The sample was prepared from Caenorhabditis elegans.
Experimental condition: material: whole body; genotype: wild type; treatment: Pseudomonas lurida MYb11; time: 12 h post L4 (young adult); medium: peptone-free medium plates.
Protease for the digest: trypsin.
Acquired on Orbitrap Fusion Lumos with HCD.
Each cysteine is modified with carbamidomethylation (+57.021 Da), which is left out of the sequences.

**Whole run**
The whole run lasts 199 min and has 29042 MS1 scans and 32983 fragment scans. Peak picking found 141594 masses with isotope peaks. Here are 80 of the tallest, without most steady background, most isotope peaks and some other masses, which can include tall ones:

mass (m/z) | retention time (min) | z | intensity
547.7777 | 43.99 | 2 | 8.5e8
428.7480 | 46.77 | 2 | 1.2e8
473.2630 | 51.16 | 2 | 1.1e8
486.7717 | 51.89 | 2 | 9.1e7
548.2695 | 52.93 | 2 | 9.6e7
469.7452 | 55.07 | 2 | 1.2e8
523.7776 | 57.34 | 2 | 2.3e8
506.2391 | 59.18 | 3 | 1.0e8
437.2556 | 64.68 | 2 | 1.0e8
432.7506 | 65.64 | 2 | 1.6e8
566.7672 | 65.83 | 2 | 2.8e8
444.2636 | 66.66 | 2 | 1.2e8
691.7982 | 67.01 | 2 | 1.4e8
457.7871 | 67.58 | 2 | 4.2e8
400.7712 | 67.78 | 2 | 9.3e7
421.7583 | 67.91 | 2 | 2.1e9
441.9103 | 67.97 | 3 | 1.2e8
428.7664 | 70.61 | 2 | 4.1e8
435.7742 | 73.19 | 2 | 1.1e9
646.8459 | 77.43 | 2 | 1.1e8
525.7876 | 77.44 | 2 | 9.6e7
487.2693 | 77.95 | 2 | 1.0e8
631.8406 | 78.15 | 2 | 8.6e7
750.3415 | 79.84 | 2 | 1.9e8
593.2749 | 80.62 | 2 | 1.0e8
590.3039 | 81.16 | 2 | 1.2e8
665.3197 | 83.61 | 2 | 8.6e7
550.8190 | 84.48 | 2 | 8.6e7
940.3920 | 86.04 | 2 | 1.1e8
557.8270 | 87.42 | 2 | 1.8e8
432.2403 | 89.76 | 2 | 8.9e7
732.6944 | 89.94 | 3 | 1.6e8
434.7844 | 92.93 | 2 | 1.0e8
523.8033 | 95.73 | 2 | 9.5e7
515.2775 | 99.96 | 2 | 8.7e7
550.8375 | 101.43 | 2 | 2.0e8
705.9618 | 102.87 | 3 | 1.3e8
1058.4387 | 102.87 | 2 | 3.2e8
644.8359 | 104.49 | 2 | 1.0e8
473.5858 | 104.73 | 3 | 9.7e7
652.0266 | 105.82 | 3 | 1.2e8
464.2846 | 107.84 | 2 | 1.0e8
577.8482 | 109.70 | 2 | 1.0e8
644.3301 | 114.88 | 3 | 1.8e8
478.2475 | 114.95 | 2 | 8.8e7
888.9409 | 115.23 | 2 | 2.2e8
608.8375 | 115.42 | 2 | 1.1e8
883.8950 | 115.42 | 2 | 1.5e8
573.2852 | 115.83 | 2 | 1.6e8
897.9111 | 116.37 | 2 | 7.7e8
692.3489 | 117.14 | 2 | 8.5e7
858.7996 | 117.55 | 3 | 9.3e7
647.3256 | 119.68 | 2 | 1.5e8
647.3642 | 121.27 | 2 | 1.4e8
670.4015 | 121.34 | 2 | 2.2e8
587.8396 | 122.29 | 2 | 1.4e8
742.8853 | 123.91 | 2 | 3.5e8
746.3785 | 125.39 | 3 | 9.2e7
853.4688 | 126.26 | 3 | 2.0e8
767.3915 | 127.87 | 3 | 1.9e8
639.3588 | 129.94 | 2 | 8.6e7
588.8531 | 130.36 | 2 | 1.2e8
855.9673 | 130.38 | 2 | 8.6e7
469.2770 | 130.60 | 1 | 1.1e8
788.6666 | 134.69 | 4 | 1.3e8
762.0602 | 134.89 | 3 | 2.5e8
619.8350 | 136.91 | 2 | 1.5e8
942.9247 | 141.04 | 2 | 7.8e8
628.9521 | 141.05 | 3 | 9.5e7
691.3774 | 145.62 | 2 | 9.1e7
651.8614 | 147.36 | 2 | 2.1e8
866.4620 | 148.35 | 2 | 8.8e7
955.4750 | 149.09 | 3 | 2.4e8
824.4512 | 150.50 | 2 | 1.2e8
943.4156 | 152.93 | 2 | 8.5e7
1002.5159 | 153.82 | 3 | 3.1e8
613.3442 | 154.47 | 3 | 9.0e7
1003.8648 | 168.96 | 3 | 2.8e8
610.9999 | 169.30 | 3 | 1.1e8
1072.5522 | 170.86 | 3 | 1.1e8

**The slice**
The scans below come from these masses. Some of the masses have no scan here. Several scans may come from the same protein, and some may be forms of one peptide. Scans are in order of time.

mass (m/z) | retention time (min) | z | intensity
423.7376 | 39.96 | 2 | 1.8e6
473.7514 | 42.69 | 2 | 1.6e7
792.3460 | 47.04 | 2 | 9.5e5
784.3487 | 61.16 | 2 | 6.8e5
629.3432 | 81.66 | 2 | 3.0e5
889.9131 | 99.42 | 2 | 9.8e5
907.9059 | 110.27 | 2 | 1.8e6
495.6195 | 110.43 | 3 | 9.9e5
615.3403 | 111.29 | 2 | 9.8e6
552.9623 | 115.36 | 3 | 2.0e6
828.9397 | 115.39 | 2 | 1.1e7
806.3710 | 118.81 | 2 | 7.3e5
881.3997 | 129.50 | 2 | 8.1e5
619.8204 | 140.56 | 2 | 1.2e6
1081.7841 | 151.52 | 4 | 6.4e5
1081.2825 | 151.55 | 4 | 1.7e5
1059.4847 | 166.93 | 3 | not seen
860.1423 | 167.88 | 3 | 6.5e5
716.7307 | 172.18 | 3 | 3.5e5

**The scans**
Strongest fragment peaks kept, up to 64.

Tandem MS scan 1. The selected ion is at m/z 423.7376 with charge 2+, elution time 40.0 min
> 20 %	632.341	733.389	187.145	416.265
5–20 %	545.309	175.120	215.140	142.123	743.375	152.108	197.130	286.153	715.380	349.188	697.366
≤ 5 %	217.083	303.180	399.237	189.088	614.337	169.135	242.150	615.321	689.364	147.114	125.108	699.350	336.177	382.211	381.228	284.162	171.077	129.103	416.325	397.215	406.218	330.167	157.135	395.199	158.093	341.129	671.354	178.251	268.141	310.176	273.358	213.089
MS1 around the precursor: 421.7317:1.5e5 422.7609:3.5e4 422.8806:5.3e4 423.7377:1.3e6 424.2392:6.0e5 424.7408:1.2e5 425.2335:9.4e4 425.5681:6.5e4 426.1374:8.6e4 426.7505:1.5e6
Ions assigned: y1-NH3 at 158.09 | int(TS-H2O) at 171.08 | y1 at 175.12 | a2 at 187.15 | int(TS) at 189.09 | b2-H2O at 197.13 | b2 at 215.14 | int(SE) at 217.08 | int(LQ) at 242.15 | b3-H2O at 284.16 | y2-NH3 at 286.15 | y2 at 303.18 | int(SEL) at 330.17 | y3-NH3 at 399.24 | y3 at 416.27 | y4 at 545.31 | y5 at 632.34 | y6-H2O at 715.38 | y6 at 733.39
Plausible peptides:
- LTSELQR: very strong

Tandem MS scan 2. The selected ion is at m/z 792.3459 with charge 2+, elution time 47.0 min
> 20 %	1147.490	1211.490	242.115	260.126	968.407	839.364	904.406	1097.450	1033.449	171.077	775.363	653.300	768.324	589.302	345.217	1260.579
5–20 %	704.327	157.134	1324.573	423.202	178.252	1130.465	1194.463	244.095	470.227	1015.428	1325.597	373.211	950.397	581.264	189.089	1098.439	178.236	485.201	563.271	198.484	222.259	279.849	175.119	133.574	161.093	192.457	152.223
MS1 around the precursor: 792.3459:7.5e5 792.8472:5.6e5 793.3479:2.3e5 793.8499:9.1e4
Ions assigned: a2 at 161.09 | b2-H2O at 171.08 | y1 at 175.12 | b2 at 189.09 | b3-H2O at 242.12 | int(NE) at 244.10 | b3 at 260.13 | a4 at 345.22 | b4 at 373.21 | y3 at 423.20 | b5-NH3 at 470.23 | y5-CH4SO at 589.30 | y5 at 653.30 | y6-CH4SO at 704.33 | y6 at 768.32 | y7-CH4SO at 775.36 | y7 at 839.36 | y8-CH4SO at 904.41 | y8-H2O at 950.40 | y8 at 968.41 | b10-NH3 at 1015.43 | y9-CH4SO at 1033.45 | y9 at 1097.45 | y10-CH4SO at 1147.49 | y10-NH3 at 1194.46 | y10 at 1211.49 | y11-CH4SO at 1260.58 | y11 at 1324.57
Plausible peptides:
- TSAINEEADTETM(+15.99)R: very strong

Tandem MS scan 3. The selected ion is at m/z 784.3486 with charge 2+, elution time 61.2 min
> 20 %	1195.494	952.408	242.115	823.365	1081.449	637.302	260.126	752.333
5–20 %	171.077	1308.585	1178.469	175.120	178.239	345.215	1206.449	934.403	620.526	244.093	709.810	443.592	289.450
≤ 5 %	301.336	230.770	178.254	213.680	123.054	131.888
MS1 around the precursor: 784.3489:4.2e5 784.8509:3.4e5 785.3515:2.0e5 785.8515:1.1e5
Compared with scan 2, this peptide measures about 15.99 Da lighter. Shared peaks include scan 2's b3 and y1. Shifted by that mass: that scan's y5 to 637.30, y6 to 752.33, y7 to 823.37, y8 to 952.41, y9 to 1081.45.
Ions assigned: b2-H2O at 171.08 | y1 at 175.12 | b3-H2O at 242.12 | int(NE) at 244.09 | b3 at 260.13 | y5 at 637.30 | y6 at 752.33 | y7 at 823.37 | y8-H2O at 934.40 | y8 at 952.41 | y9 at 1081.45 | y10-NH3 at 1178.47 | y10 at 1195.49 | y11 at 1308.59
Plausible peptides:
- TSAINEEADTETMR: very strong

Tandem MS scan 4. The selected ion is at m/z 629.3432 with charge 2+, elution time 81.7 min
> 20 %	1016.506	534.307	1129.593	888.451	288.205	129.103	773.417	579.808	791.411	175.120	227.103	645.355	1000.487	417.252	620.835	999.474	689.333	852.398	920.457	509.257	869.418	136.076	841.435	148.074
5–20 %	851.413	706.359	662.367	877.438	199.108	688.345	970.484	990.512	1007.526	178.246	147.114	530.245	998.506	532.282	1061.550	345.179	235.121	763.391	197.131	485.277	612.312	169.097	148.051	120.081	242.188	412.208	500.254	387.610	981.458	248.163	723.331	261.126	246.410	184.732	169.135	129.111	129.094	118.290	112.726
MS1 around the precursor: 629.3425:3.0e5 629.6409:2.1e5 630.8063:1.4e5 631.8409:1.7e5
Ions assigned: y1 at 175.12 | b2 at 242.19 | y2 at 288.21 | y3 at 417.25 | b4 at 485.28 | y8-NH3^2 at 500.25 | y4 at 532.28 | prec-NH3^2 at 620.84 | y5 at 645.36 | y6 at 773.42 | b7 at 841.44 | y7 at 888.45 | b8 at 970.48 | y8-H2O at 998.51 | y8-NH3 at 999.47 | y8 at 1016.51 | y9 at 1129.59
Plausible peptides:
- KLQDQLDELR: very strong

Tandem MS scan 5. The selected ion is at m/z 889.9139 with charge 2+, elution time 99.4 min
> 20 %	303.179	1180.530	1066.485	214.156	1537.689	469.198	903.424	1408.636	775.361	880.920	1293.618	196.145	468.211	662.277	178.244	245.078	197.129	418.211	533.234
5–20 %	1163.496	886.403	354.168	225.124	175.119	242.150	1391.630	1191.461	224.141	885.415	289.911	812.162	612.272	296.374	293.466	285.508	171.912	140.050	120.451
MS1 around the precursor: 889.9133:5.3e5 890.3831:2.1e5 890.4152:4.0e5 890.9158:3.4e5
Ions assigned: y1 at 175.12 | a2 at 214.16 | b2-H2O at 224.14 | b2-NH3 at 225.12 | b2 at 242.15 | int(ED) at 245.08 | y2 at 303.18 | b3-NH3 at 354.17 | y3 at 418.21 | b4-H2O at 468.21 | b4-NH3 at 469.20 | y4 at 533.23 | y5 at 662.28 | y6 at 775.36 | prec-H2O^2 at 880.92 | y7-H2O at 885.42 | y7-NH3 at 886.40 | y7 at 903.42 | y8 at 1066.49 | y9-NH3 at 1163.50 | y9 at 1180.53 | y10 at 1293.62 | y11-NH3 at 1391.63 | y11 at 1408.64 | y12 at 1537.69
Plausible peptides:
- QIEDLNYQLEDDQR: weak
- QLEDLNYQLEDDQR: weak
The I/L forms fit the peaks equally well.

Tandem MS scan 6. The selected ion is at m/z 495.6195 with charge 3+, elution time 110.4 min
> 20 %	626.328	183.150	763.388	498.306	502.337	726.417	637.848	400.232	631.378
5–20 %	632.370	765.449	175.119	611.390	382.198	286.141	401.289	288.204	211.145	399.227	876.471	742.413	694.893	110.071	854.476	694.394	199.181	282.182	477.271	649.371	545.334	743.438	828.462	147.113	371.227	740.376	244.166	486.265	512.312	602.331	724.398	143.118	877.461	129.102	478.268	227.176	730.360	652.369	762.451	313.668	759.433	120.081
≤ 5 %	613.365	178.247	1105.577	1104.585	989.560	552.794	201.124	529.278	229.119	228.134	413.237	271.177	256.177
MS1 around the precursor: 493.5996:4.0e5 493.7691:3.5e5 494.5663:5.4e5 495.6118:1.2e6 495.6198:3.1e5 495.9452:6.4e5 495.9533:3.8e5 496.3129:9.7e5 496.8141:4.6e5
Ions assigned: b2-NH3^2 at 120.08 | y1 at 175.12 | b2 at 256.18 | y2-NH3 at 271.18 | y2 at 288.20 | y3 at 401.29 | b4 at 498.31 | y4 at 502.34 | b5 at 611.39 | y5-H2O at 613.37 | y5 at 631.38 | b6 at 726.42 | y6-NH3 at 742.41 | y6 at 759.43 | b7 at 854.48
Plausible peptides:
- VRIELDQETLLR: very strong
Looks chimeric with: PLAVDLLHPEPQR [z=3] - b2 at 211.15 | b3 at 282.18 | y3 at 400.23 | y4 at 529.28 | y5 at 626.33 | y6 at 763.39 | y7 at 876.47 | y8 at 989.56 | y9 at 1104.59

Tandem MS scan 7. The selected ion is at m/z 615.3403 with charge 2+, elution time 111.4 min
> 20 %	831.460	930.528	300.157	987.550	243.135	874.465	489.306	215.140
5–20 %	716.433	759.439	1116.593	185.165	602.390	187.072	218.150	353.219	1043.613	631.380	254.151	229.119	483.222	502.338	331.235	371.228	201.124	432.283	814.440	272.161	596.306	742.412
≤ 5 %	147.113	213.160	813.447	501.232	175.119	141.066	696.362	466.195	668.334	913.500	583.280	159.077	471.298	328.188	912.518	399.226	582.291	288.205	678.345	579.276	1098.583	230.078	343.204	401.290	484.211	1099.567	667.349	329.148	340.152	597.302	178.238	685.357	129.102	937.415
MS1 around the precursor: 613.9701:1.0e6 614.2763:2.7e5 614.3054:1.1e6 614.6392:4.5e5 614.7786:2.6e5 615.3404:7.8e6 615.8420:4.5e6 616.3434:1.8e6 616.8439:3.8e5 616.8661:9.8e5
Relative to scan 6, this peptide measures about 255.17 Da lighter. Recurring here: scan 6's y1, y2, y3, y4, y5 and y6. Moved by the same mass: scan 6's b4 to 243.14 (b2 here).
Ions assigned: y1 at 175.12 | a2 at 215.14 | b2 at 243.14 | y2 at 288.21 | y3 at 401.29 | y4 at 502.34 | y5 at 631.38 | y6-NH3 at 742.41 | y6 at 759.44 | y7 at 874.47 | y8 at 987.55 | y9-H2O at 1098.58 | y9-NH3 at 1099.57 | y9 at 1116.59
Plausible peptides:
- IELDQETLLR: very strong

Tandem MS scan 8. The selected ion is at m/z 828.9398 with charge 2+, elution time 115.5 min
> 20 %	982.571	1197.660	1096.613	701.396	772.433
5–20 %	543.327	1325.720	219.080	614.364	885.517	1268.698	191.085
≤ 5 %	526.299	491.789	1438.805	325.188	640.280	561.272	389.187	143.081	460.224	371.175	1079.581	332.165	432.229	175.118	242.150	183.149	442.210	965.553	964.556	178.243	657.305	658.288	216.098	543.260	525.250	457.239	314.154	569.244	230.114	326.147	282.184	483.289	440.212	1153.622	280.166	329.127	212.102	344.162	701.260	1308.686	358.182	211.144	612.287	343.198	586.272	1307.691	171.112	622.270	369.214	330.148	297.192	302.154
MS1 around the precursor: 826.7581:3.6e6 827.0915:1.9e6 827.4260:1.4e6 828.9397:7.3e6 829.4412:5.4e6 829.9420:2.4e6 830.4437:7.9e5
Ions assigned: int(LG) at 171.11 | y1 at 175.12 | int(PL-CO) at 183.15 | a2 at 191.09 | int(PL) at 211.14 | int(NP) at 212.10 | int(TN) at 216.10 | b2 at 219.08 | int(GAT) at 230.11 | int(LGA) at 242.15 | int(PLA) at 282.18 | int(MLG) at 302.15 | b3-H2O at 314.15 | int(NPL) at 325.19 | b3 at 332.17 | int(LGAT) at 343.20 | int(PLAS) at 369.21 | b4-H2O at 371.18 | b4 at 389.19 | a5 at 432.23 | b5-H2O at 442.21 | b5 at 460.22 | y10^2 at 491.79 | y5-NH3 at 526.30 | b6-H2O at 543.26 | y5 at 543.33 | b6 at 561.27 | y6 at 614.36 | b7-H2O at 657.31 | b7-NH3 at 658.29 | y7 at 701.40 | y8 at 772.43 | y9 at 885.52 | y10-H2O at 964.56 | y10-NH3 at 965.55 | y10 at 982.57 | y11-NH3 at 1079.58 | y11 at 1096.61 | y12 at 1197.66 | y13 at 1268.70 | y14-NH3 at 1308.69 | y14 at 1325.72 | y15 at 1438.81
Plausible peptides:
- SMLGATNPLASAPGTIR: very strong

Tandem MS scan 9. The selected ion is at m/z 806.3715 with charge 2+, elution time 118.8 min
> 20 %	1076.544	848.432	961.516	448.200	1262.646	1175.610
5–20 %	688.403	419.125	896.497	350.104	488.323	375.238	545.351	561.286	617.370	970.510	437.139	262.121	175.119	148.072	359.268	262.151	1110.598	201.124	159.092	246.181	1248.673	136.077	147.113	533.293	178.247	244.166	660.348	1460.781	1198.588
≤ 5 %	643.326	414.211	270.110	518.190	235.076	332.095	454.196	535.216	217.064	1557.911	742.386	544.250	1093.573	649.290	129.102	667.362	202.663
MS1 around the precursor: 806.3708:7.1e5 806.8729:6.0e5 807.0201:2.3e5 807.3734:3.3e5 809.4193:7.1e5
Ions assigned: y1 at 175.12 | int(LS) at 201.12 | int(M(+15.99)S-H2O) at 217.06 | int(M(+15.99)S) at 235.08 | y2 at 262.15 | b3-H2O at 332.10 | b3 at 350.10 | y3 at 375.24 | b4-H2O at 419.13 | b4 at 437.14 | y4 at 488.32 | b5-H2O at 518.19 | y5 at 617.37 | y6 at 688.40 | y7 at 848.43 | y8 at 961.52 | y9 at 1076.54 | y10 at 1175.61 | y11 at 1262.65
Plausible peptides:
- SDM(+15.99)SVDLCAELLSR: very strong

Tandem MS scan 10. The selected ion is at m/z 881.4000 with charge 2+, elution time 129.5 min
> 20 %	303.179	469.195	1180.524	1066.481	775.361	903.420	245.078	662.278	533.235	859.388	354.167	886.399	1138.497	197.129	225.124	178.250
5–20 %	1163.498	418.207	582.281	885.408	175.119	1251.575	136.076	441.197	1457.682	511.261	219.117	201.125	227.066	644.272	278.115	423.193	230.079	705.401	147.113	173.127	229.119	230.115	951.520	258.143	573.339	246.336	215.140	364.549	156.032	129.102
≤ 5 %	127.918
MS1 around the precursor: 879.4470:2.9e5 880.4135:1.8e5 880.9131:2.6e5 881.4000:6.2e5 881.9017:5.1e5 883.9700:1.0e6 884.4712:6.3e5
Ions assigned: imm(Y) at 136.08 | y1 at 175.12 | a2 at 197.13 | int(DL-CO) at 201.13 | b2 at 225.12 | int(ED-H2O) at 227.07 | int(DL) at 229.12 | int(ED) at 245.08 | int(NY) at 278.12 | y2 at 303.18 | b3 at 354.17 | y3 at 418.21 | a4 at 441.20 | b4 at 469.20 | y4 at 533.24 | b5 at 582.28 | y5-H2O at 644.27 | y5 at 662.28 | y6 at 775.36 | b7 at 859.39 | y7-H2O at 885.41 | y7-NH3 at 886.40 | y7 at 903.42 | y8 at 1066.48 | y9-NH3 at 1163.50 | y9 at 1180.52
Plausible peptides:
- (-17.03)-QIEDLNYQLEDDQR: weak
- (-17.03)-QLEDLNYQLEDDQR: weak
The I/L forms fit the peaks equally well.

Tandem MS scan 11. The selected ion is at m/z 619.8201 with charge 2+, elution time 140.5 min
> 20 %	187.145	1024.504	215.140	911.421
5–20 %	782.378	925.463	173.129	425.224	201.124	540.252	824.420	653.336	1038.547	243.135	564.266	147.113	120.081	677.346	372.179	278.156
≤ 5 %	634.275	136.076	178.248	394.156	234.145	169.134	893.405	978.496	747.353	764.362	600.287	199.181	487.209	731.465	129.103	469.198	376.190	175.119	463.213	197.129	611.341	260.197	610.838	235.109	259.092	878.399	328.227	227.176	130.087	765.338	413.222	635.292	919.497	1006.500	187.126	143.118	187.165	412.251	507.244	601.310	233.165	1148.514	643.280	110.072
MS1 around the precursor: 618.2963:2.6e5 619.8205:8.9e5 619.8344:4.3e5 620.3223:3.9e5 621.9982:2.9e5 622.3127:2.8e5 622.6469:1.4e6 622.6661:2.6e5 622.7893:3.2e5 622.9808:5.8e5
Ions assigned: imm(F) at 120.08 | y1-H2O at 129.10 | y1-NH3 at 130.09 | y1 at 147.11 | a2 at 187.15 | b2-H2O at 197.13 | int(IL-CO) at 199.18 | b2 at 215.14 | int(IL) at 227.18 | int(LE) at 243.14 | int(EE) at 259.09 | y2 at 278.16 | b3 at 328.23 | int(LEE) at 372.18 | int(IDF) at 376.19 | y3 at 425.22 | int(EEID) at 487.21 | y4 at 540.25 | y5 at 653.34 | y6-H2O at 764.36 | y6 at 782.38 | y7-H2O at 893.41 | y7 at 911.42 | y8-H2O at 1006.50 | y8 at 1024.50
Plausible peptides:
- TILEEIDFMK: very strong

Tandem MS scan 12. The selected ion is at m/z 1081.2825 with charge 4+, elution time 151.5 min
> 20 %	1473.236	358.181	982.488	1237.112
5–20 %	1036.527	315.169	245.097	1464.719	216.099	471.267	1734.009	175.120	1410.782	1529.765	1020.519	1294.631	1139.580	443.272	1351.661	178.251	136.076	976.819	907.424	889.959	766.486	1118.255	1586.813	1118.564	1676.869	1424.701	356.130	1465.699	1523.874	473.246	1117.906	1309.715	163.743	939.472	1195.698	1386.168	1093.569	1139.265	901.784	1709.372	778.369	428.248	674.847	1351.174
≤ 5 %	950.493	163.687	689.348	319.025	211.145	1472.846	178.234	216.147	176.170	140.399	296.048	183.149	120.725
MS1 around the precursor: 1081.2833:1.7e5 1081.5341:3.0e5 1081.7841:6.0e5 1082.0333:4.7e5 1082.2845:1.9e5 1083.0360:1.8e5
Ions assigned: imm(Y) at 136.08 | y1 at 175.12 | int(IP-CO) at 183.15 | int(IP) at 211.15 | int(ASG) at 216.10 | int(PM(+15.99)) at 245.10 | int(PM(+15.99)I) at 358.18 | int(PM(+15.99)II) at 471.27 | y11^2 at 674.85 | b9 at 778.37 | y15^2 at 889.96 | b10 at 907.42 | y16^2 at 939.47 | y25^3 at 982.49 | y18^2 at 1036.53 | y21^2 at 1237.11 | y22^2 at 1294.63 | y23^2 at 1351.17 | y24^2 at 1424.70 | y25-NH3^2 at 1464.72 | y25^2 at 1473.24 | y26^2 at 1529.77
Plausible peptides:
- LGYSASGAAEPM(+15.99)IIPFLDCQIGHVTLSEGYERPELTLDR: strong

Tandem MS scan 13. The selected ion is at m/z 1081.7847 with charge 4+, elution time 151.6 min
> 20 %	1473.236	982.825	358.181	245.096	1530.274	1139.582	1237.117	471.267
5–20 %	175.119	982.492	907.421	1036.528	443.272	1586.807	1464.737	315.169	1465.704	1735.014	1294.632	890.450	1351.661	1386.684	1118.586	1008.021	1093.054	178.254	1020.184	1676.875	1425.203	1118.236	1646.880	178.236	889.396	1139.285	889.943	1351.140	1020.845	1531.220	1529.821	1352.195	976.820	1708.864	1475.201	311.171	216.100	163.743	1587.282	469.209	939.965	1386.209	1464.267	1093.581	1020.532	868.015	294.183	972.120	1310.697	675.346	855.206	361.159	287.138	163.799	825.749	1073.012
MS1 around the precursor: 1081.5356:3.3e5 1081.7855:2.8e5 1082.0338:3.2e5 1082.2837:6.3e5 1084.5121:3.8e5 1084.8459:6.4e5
Ions assigned: y1 at 175.12 | int(ASG) at 216.10 | int(ASGA) at 287.14 | int(PM(+15.99)I) at 358.18 | int(PM(+15.99)II) at 471.27 | y15^2 at 889.94 | y15^2+i at 890.45 | b10 at 907.42 | y25^3 at 982.49 | y25^3+i at 982.83 | y17^2 at 1008.02 | y26^3 at 1020.18 | y18^2 at 1036.53 | y21^2 at 1237.12 | y22^2 at 1294.63 | y25-NH3^2 at 1464.74 | y25^2 at 1473.24
Plausible peptides:
- LGYSASGAAEPM(+15.99)IIPFLDCQIGHVTLSEGYERPELTLDR at M+2: moderate
- LGYSASGAAEP(+15.99)MIIPFLDCQIGHVTLSEGYERPELTLDR at M+2: very weak
Localization is not certain.

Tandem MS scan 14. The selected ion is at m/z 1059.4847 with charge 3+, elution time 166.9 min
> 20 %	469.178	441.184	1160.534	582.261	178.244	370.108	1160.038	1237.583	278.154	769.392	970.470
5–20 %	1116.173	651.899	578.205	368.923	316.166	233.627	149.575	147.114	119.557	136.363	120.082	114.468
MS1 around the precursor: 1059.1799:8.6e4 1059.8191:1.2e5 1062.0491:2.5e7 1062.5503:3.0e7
Ions assigned: -
Plausible peptides: unassigned

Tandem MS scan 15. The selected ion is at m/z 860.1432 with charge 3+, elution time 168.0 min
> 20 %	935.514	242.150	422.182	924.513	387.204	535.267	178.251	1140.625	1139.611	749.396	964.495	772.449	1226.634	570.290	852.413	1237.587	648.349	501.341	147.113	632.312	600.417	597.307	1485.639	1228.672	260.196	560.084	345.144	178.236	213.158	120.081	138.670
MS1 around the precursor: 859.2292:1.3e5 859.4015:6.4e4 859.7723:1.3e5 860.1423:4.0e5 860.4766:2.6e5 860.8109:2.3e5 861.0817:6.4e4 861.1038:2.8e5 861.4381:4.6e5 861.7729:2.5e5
Ions assigned: imm(F) at 120.08 | y1 at 147.11 | b2 at 242.15 | y2 at 260.20 | y4 at 501.34 | y5 at 600.42 | y7 at 772.45 | b8 at 924.51 | y8 at 935.51 | y10 at 1139.61 | y10+i at 1140.63 | y11 at 1226.63
Plausible peptides:
- IQILNDNIILTTSGFYGDVLQLK: strong

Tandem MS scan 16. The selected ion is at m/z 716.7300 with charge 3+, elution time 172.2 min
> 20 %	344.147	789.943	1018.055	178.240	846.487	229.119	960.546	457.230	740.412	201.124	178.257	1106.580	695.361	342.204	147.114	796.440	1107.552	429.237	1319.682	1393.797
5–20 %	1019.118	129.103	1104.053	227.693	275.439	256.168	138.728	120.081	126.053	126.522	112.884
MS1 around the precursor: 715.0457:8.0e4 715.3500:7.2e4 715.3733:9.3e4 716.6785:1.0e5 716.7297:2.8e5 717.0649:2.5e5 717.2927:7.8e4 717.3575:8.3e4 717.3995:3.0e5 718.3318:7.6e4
Ions assigned: y1-H2O at 129.10 | y1 at 147.11 | a2 at 201.12 | b2 at 229.12 | int(DLL) at 342.20 | b3 at 344.15 | a4 at 429.24 | b4 at 457.23 | y13^2 at 740.41 | y14^2 at 789.94 | y15^2 at 846.49 | y17^2 at 960.55 | y18^2 at 1018.06
Plausible peptides:
- IDDLLVTLSNLEAEINLLK plus a sodium ion in place of a proton (+21.982 Da), site not determined: weak

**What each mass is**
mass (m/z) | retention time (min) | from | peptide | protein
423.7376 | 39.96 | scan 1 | LTSELQR | mua-6 (or a close relative)
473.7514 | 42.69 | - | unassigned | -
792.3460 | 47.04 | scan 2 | TSAINEEADTETM(+15.99)R | mua-6
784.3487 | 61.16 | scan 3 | TSAINEEADTETMR | mua-6
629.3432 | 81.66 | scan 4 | KLQDQLDELR | mua-6
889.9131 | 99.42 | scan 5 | QIEDLNYQLEDDQR (I or L uncertain) | mua-6 (or a close relative)
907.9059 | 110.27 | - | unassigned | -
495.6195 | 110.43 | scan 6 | VRIELDQETLLR | mua-6
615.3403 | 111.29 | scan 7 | IELDQETLLR | mua-6
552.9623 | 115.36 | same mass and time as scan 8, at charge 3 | SMLGATNPLASAPGTIR | ndk-1
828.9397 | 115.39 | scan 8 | SMLGATNPLASAPGTIR | ndk-1
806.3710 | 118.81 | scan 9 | SDM(+15.99)SVDLCAELLSR | pbs-6
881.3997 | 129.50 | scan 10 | (-17.03)-QIEDLNYQLEDDQR (I or L uncertain) | mua-6 (or a close relative)
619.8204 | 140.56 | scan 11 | TILEEIDFMK | mua-6 (or a close relative)
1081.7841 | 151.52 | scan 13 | LGYSASGAAEPM(+15.99)IIPFLDCQIGHVTLSEGYERPELTLDR at M+2 (site uncertain) | pbs-6
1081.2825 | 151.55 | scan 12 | LGYSASGAAEPM(+15.99)IIPFLDCQIGHVTLSEGYERPELTLDR | pbs-6
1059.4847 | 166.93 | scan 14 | unassigned | -
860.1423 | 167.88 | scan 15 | IQILNDNIILTTSGFYGDVLQLK | pbs-6
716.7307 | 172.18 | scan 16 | IDDLLVTLSNLEAEINLLK, carrying a sodium ion in place of a proton (+21.982 Da) at an undetermined site (only a guess) | mua-6, if the peptide is right

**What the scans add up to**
- Scans 1, 2, 3, 4, 5, 6, 7, 10 and 11: 7 peptides of Intermediate filament protein ifa-2 (mua-6, O02365). These scans cover residues 148-157, 212-230, 239-248, 356-369 and 436-449 of its 581 residues. 3 of the peptides could also come from a close relative. Scan 16 may belong here too.
- Scans 9, 12, 13 and 15: 3 peptides of Proteasome subunit beta type-1 (pbs-6, P34286). These scans cover residues 86-108, 124-137 and 176-214 of its 258 residues.